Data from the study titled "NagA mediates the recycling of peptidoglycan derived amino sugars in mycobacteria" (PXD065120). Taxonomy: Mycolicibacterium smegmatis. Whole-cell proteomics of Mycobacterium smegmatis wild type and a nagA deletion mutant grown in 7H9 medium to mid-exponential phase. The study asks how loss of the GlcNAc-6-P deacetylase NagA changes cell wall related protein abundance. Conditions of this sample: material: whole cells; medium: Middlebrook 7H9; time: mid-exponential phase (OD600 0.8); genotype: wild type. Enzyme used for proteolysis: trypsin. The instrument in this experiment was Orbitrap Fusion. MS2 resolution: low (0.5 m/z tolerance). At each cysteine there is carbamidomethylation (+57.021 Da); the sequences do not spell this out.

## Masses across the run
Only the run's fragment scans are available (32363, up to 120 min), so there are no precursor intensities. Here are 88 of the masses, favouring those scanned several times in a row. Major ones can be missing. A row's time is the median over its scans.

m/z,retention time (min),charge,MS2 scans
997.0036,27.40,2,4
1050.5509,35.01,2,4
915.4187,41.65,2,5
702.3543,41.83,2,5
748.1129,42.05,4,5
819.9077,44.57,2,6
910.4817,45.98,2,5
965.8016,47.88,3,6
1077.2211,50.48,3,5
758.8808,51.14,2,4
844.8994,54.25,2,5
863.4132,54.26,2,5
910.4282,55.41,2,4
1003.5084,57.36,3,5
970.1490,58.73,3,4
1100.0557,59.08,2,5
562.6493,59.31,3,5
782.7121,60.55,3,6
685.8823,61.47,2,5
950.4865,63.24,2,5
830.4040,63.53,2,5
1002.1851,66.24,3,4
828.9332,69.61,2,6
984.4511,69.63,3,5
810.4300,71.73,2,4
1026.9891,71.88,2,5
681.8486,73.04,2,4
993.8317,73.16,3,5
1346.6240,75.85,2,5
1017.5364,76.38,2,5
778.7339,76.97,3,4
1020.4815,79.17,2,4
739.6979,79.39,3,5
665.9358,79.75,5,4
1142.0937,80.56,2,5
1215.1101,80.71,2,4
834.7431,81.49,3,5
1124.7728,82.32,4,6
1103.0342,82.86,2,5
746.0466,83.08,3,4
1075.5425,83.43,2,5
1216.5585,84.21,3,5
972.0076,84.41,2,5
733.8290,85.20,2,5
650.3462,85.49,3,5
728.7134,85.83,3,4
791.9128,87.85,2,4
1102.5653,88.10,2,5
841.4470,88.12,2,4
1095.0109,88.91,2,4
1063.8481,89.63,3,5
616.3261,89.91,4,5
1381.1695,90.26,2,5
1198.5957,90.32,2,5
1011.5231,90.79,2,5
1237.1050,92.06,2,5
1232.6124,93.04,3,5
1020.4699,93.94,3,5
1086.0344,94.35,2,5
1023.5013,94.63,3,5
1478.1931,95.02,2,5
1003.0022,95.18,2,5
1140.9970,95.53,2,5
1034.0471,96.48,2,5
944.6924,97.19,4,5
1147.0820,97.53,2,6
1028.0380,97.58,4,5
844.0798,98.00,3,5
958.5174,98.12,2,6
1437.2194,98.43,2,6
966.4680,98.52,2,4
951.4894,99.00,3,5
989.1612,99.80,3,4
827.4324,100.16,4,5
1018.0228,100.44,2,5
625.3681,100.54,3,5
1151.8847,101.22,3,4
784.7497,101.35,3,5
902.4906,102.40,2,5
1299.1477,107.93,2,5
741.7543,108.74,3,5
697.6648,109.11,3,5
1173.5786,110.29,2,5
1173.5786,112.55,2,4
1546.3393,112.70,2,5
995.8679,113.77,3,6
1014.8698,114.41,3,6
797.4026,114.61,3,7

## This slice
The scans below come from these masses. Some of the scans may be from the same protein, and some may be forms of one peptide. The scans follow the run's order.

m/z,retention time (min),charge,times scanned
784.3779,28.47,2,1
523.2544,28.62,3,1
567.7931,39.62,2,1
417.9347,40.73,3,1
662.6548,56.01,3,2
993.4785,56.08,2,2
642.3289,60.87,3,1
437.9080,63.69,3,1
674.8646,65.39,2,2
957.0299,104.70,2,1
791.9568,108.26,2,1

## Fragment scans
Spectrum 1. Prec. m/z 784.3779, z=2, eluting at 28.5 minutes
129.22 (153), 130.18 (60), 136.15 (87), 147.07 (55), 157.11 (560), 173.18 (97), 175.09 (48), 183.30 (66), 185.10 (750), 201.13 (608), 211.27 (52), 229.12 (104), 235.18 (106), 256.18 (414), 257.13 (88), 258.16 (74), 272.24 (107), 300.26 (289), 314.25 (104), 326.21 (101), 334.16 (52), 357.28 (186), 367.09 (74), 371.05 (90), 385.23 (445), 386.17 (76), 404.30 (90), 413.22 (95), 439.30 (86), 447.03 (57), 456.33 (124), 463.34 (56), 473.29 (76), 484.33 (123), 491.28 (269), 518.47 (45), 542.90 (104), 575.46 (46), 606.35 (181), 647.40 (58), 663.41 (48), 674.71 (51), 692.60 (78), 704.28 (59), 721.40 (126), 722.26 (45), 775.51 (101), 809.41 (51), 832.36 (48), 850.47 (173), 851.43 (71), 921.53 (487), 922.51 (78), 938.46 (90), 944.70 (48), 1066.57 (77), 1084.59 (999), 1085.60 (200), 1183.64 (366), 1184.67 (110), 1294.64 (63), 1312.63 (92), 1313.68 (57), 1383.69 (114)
Best candidate: ALAEVYAEDDSKEK (secure)
From: Catalase-peroxidase 1 (katG1, A0R609)
Fragment assignments:
- y1-H2O+, 129.22
- Y immonium, 136.15
- y1+, 147.07
- a2+, 157.11
- b2+, 185.10
- b3+, 256.18
- a4+, 357.28
- b4+, 385.23
- b4+ M+1, 386.17
- y3+, 404.30
- a5+, 456.33
- y4-H2O+, 473.29
- b5+, 484.33
- y4+, 491.28
- y9++, 542.90
- y5+, 606.35
- b6+, 647.40
- y12++, 692.60
- y6-NH3+, 704.28
- y6+, 721.40
- y6+ M+1, 722.26
- parent-H2O++, 775.51
- y7-H2O+, 832.36
- y7+, 850.47
- y7+ M+1, 851.43
- y8+, 921.53
- y8+ M+1, 922.51
- y9-H2O+, 1066.57
- y9+, 1084.59
- y9+ M+1, 1085.60
- y10+, 1183.64
- y10+ M+1, 1184.67
- y11-H2O+, 1294.64
- y11+, 1312.63
- y11+ M+1, 1313.68
- y12+, 1383.69

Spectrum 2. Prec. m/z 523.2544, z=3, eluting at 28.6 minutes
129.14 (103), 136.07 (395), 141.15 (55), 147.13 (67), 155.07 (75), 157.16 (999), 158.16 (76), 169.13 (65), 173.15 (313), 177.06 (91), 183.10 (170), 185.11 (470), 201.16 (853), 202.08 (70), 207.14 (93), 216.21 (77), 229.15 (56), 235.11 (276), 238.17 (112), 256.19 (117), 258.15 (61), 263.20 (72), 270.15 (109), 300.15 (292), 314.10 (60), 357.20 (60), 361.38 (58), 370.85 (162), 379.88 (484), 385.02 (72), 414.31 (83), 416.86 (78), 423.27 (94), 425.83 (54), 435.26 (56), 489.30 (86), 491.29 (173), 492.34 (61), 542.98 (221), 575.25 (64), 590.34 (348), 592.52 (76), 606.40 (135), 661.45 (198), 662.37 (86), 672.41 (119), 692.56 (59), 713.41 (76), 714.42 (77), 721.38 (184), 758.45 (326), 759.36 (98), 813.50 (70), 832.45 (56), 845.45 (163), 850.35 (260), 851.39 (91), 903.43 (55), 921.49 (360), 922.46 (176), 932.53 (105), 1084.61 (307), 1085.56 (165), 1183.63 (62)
The same neutral mass as scan 1, in a different charge state and at about the same time. The peaks in common include that scan's y5+, y6+, y7+, y8+, y9+, y9++, y10+ and y12++.
Best candidate: ALAEVYAEDDSKEK (secure)
From: Catalase-peroxidase 1 (katG1, A0R609)
Fragment assignments:
- y1-H2O+, 129.14
- Y immonium, 136.07
- y1+, 147.13
- a2+, 157.16
- b2+, 185.11
- b3-H2O+, 238.17
- b3+, 256.19
- y2-H2O+, 258.15
- a4+, 357.20
- y6++, 361.38
- y7-H2O++, 416.86
- y7++, 425.83
- y4+, 491.29
- y4+ M+1, 492.34
- y9++, 542.98
- y10++, 592.52
- y5+, 606.40
- y12++, 692.56
- y6+, 721.38
- y7-H2O+, 832.45
- y7+, 850.35
- y7+ M+1, 851.39
- y8-H2O+, 903.43
- y8+, 921.49
- y8+ M+1, 922.46
- y9+, 1084.61
- y9+ M+1, 1085.56
- y10+, 1183.63

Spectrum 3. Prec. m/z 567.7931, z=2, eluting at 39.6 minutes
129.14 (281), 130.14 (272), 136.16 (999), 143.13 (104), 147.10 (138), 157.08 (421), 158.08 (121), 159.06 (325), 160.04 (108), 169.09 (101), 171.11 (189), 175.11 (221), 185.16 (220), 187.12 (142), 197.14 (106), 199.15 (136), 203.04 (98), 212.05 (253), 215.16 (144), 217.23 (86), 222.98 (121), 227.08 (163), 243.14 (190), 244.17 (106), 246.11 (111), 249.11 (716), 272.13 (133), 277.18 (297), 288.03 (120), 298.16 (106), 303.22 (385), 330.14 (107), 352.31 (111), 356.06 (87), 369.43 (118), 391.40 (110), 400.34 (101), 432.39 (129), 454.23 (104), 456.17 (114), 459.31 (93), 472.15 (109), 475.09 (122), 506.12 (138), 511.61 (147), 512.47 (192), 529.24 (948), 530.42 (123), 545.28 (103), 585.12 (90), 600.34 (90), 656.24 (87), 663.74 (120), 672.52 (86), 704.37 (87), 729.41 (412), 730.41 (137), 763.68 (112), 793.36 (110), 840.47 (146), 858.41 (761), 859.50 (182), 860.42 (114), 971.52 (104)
Best candidate: YLESIPEGAR (secure)
From: Oxidoreductase, aldo/keto reductase family (MSMEI_3994, I7G4D1)
Fragment assignments:
- y1-H2O+, 157.08
- y1+, 175.11
- y2+, 246.11
- a2+, 249.11
- b2+, 277.18
- y3+, 303.22
- y5+, 529.24
- y5+ M+1, 530.42
- y7+, 729.41
- y7+ M+1, 730.41
- y8-H2O+, 840.47
- y8+, 858.41
- y8+ M+1, 859.50
- y9+, 971.52

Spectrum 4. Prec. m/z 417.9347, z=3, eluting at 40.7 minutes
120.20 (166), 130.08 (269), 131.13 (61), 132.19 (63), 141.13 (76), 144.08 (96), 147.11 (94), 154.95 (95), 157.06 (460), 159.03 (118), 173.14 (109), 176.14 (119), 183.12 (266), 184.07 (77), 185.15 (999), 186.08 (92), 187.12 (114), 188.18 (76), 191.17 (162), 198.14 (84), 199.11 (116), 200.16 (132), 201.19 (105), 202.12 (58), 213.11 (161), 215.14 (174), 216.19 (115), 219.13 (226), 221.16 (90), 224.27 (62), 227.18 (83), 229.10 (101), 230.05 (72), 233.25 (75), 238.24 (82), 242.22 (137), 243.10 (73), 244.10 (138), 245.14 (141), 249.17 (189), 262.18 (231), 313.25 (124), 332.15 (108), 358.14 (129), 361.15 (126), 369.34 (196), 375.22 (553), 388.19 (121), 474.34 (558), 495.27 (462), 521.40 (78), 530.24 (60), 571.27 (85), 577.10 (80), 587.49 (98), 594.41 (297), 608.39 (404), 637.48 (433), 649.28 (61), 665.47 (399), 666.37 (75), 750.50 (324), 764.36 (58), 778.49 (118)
Best candidate: VLRPAGALVLSR (secure)
From: Methyltransferase type 11 (MSMEI_3201, I7GAW2)
Fragment assignments:
- y1-H2O+, 157.06
- a2+, 185.15
- b2+, 213.11
- y2-NH3+, 245.14
- y2+, 262.18
- b3+, 369.34
- y3+, 375.22
- y4+, 474.34
- y11++, 577.10
- y5+, 587.49
- b6+, 594.41
- b7+, 665.47
- b7+ M+1, 666.37
- b8+, 778.49

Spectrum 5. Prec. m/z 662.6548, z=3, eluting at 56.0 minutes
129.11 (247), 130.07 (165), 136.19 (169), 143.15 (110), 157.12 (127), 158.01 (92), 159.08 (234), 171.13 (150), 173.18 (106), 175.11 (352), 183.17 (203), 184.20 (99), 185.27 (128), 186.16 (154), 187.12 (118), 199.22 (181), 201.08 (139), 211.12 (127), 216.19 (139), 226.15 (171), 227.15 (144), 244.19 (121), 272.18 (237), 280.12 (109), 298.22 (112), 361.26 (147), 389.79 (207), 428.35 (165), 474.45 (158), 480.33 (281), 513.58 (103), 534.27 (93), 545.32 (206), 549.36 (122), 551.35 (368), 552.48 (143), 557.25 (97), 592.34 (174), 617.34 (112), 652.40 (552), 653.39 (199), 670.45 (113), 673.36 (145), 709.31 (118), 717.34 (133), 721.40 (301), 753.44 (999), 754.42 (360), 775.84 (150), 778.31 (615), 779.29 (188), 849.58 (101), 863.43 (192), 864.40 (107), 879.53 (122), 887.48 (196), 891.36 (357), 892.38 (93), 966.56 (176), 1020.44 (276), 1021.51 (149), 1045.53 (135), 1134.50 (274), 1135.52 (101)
Best candidate: RFCGAEGIENVTTASAFR (secure)
From: Thiol peroxidase (tpx, A0QXZ5)
Fragment assignments:
- a1+, 129.11
- y1-H2O+, 157.12
- y1+, 175.11
- b6++, 361.26
- b7++, 389.79
- y4+, 480.33
- y5-NH3+, 534.27
- y5+, 551.35
- y5+ M+1, 552.48
- b5+, 592.34
- b11++, 617.34
- y6+, 652.40
- y6+ M+1, 653.39
- b6+, 721.40
- y7+, 753.44
- y7+ M+1, 754.42
- b7+, 778.31
- b7+ M+1, 779.29
- a8+, 863.43
- b8+, 891.36
- b8+ M+1, 892.38
- y9+, 966.56
- b9+, 1020.44
- b9+ M+1, 1021.51
- b10+, 1134.50
- b10+ M+1, 1135.52

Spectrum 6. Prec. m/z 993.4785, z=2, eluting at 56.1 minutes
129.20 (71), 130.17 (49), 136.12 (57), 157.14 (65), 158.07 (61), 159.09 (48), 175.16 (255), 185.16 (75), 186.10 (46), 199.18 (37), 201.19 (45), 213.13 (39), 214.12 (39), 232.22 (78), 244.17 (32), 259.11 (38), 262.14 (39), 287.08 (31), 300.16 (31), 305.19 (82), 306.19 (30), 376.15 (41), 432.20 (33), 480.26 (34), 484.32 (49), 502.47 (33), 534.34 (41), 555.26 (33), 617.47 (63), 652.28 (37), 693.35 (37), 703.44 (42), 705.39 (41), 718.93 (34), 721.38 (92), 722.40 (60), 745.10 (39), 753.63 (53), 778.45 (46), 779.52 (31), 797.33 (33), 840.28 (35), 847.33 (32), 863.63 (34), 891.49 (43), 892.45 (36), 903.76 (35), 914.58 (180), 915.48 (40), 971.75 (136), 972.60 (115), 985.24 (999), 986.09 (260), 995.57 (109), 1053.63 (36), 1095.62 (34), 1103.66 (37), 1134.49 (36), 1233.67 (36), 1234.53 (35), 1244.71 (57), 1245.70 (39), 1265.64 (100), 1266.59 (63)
The same neutral mass as scan 5, in a different charge state and at about the same time. Shared peaks include that scan's b6+, b7+, b8+, b10+, y1+, y4+ and y6+.
Best candidate: RFCGAEGIENVTTASAFR (secure)
From: Thiol peroxidase (tpx, A0QXZ5)
Fragment assignments:
- a1+, 129.20
- y1-H2O+, 157.14
- y1+, 175.16
- b2-NH3+, 287.08
- y2-NH3+, 305.19
- y3-NH3+, 376.15
- y4+, 480.26
- y5-NH3+, 534.34
- y6+, 652.28
- a6+, 693.35
- b6-H2O+, 703.44
- b6+, 721.38
- b7+, 778.45
- b8+, 891.49
- y10+, 1095.62
- b10+, 1134.49
- b11+, 1233.67
- b11+ M+1, 1234.53
- y12+, 1265.64
- y12+ M+1, 1266.59

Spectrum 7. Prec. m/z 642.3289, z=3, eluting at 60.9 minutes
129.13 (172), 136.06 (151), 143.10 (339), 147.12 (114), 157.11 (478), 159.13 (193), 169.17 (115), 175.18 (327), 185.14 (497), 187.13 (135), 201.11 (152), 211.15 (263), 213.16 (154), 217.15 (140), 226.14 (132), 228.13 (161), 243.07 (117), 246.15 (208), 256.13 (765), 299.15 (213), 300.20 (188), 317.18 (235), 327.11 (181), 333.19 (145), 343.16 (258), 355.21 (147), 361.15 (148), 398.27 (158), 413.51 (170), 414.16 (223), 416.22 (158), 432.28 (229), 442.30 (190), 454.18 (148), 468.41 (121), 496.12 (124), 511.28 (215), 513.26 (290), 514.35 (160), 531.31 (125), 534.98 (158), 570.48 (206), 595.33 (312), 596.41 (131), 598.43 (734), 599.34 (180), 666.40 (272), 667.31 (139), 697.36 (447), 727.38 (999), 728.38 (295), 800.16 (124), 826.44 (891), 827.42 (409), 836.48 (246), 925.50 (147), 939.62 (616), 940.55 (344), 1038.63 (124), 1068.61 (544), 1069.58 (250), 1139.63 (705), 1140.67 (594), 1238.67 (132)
Best candidate: AALADTGSVAELVESGHAAR (secure)
From: Prephenate dehydrogenase TyrA (tyrA, I7GAK6)
Fragment assignments:
- b2+, 143.10
- y1-H2O+, 157.11
- y3++, 159.13
- y1+, 175.18
- y2+, 246.15
- b3+, 256.13
- y3+, 317.18
- b4+, 327.11
- b5+, 442.30
- y4+, 454.18
- y5+, 511.28
- y10++, 534.98
- y11++, 570.48
- y18+++, 595.33
- y6+, 598.43
- y6+ M+1, 599.34
- y7+, 727.38
- y7+ M+1, 728.38
- y16++, 800.16
- y8+, 826.44
- y8+ M+1, 827.42
- y9+, 939.62
- y9+ M+1, 940.55
- y10+, 1068.61
- y10+ M+1, 1069.58
- y11+, 1139.63
- y11+ M+1, 1140.67
- y12+, 1238.67

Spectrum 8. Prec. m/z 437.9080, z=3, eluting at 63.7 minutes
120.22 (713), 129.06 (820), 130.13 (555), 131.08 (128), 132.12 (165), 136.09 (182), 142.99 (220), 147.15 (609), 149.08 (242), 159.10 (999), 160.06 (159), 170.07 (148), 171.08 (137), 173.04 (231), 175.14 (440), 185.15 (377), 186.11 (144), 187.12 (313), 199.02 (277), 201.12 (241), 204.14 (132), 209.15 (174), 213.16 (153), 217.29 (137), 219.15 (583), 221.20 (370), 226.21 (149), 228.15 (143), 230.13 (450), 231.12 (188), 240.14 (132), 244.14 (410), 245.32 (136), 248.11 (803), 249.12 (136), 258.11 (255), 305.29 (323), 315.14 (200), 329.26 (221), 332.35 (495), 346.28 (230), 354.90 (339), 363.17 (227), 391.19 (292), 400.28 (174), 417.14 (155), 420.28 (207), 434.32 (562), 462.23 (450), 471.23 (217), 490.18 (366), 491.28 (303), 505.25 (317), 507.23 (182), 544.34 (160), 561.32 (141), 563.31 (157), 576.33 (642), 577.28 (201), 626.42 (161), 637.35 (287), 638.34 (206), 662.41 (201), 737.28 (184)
Best candidate: FVKDFVAAWTK (secure)
From: Catalase-peroxidase 1 (katG1, A0R609)
Fragment assignments:
- F immonium, 120.22
- y1+, 147.15
- W immonium, 159.10
- a2+, 219.15
- y2+, 248.11
- y3+, 434.32
- b4+, 490.18
- y4+, 505.25
- y5+, 576.33
- y5+ M+1, 577.28
- b5+, 637.35

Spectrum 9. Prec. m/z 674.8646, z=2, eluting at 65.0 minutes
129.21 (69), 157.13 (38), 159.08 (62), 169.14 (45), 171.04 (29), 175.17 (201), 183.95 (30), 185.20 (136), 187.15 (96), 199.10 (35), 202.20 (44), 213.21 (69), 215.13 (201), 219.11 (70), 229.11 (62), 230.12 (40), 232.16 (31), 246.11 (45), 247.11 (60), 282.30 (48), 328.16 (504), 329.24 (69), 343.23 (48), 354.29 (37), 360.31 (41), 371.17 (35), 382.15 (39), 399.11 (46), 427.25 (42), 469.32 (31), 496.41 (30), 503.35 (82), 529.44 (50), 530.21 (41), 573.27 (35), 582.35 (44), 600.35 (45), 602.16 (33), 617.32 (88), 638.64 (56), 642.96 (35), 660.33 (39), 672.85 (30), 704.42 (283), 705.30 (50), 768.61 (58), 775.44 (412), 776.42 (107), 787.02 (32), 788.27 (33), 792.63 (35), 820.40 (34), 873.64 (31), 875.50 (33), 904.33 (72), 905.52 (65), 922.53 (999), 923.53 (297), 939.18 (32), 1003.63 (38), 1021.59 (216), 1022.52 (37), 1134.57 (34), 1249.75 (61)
Best candidate: VDLVFASNSQLR (secure)
From: Catalase-peroxidase 1 (katG1, A0R609)
Fragment assignments:
- y1-H2O+, 157.13
- y1+, 175.17
- a2+, 187.15
- b2+, 215.13
- b3+, 328.16
- b4+, 427.25
- y4+, 503.35
- y5-NH3+, 600.35
- y5+, 617.32
- y6+, 704.42
- y6+ M+1, 705.30
- y7+, 775.44
- y7+ M+1, 776.42
- y8+, 922.53
- y8+ M+1, 923.53
- y9-H2O+, 1003.63
- y9+, 1021.59
- y9+ M+1, 1022.52
- y11+, 1249.75

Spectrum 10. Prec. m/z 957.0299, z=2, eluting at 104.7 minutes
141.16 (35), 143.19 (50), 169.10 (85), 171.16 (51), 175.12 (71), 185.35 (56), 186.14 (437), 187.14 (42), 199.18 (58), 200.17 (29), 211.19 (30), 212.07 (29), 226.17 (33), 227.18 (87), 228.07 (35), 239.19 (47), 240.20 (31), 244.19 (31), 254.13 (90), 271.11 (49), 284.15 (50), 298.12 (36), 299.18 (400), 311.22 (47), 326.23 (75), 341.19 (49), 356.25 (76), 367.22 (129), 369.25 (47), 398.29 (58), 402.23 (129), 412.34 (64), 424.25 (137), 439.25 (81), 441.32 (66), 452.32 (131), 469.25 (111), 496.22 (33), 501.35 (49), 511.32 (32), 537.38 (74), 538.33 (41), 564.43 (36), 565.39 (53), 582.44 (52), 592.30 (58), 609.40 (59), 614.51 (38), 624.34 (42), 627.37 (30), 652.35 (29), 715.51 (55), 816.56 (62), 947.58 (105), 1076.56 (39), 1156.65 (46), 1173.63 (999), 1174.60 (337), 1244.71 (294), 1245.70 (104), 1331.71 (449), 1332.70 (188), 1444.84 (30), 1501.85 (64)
Best candidate: ANLLGLSAPEMTTLVGGLR (secure)
From: Catalase-peroxidase 1 (katG1, A0R609)
Fragment assignments:
- b2-NH3+, 169.10
- y1+, 175.12
- b2+, 186.14
- b3+, 299.18
- y4+, 402.23
- b4+, 412.34
- a5+, 441.32
- b5-NH3+, 452.32
- b5+, 469.25
- y5+, 501.35
- b6-H2O+, 564.43
- b6-NH3+, 565.39
- b6+, 582.44
- y6+, 614.51
- b7-NH3+, 652.35
- y7+, 715.51
- y8+, 816.56
- y9+, 947.58
- y10+, 1076.56
- y11-NH3+, 1156.65
- y11+, 1173.63
- y11+ M+1, 1174.60
- y12+, 1244.71
- y12+ M+1, 1245.70
- y13+, 1331.71
- y13+ M+1, 1332.70
- y14+, 1444.84
- y15+, 1501.85

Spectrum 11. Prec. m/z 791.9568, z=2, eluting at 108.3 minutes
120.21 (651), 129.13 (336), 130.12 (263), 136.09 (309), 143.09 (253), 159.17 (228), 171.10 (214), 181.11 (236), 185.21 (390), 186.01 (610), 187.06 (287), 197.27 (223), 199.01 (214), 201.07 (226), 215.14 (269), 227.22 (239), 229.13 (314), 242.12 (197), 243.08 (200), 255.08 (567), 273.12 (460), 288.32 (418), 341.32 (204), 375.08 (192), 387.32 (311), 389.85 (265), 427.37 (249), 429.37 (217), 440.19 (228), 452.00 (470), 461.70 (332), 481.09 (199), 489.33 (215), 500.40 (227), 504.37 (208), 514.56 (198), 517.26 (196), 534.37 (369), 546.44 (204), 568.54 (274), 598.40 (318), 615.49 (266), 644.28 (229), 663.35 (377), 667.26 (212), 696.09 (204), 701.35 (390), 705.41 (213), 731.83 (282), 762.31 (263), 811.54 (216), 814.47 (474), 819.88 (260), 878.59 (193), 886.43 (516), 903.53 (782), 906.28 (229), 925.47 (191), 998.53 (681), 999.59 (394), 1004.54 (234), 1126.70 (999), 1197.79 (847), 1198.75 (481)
Best candidate: GQSLAQLALQWVLR (secure)
From: Oxidoreductase, aldo/keto reductase family (MSMEI_3994, I7G4D1)
Fragment assignments:
- W immonium, 159.17
- b2+, 186.01
- b3-H2O+, 255.08
- b3+, 273.12
- y2+, 288.32
- y3+, 387.32
- a5+, 429.37
- b5-NH3+, 440.19
- y5+, 701.35
- y6+, 814.47
- y8+, 998.53
- y8+ M+1, 999.59
- y9+, 1126.70
- y10+, 1197.79
- y10+ M+1, 1198.75

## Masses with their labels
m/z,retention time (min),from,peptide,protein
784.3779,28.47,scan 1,ALAEVYAEDDSKEK,katG1
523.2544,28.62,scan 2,ALAEVYAEDDSKEK,katG1
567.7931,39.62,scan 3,YLESIPEGAR,"Oxidoreductase, aldo/keto reductase family (I7G4D1)"
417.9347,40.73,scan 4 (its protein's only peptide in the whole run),VLRPAGALVLSR,Methyltransferase type 11 (I7GAW2) (rests on one peptide)
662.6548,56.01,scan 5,RFCGAEGIENVTTASAFR,tpx
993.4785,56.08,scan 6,RFCGAEGIENVTTASAFR,tpx
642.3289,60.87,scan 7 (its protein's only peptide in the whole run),AALADTGSVAELVESGHAAR,tyrA (rests on one peptide)
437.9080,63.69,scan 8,FVKDFVAAWTK,katG1
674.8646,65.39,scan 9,VDLVFASNSQLR,katG1
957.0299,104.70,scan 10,ANLLGLSAPEMTTLVGGLR,katG1
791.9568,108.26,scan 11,GQSLAQLALQWVLR,"Oxidoreductase, aldo/keto reductase family (I7G4D1)"

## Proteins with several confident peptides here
- Scans 1, 2, 8, 9 and 10: 4 peptides of Catalase-peroxidase 1 (katG1, A0R609). These scans cover residues 612-630 and 693-729 of its 739 residues.
- Scans 3 and 11: 2 peptides of Oxidoreductase, aldo/keto reductase family (MSMEI_3994, I7G4D1). These scans cover residues 241-250 and 281-294 of its 343 residues.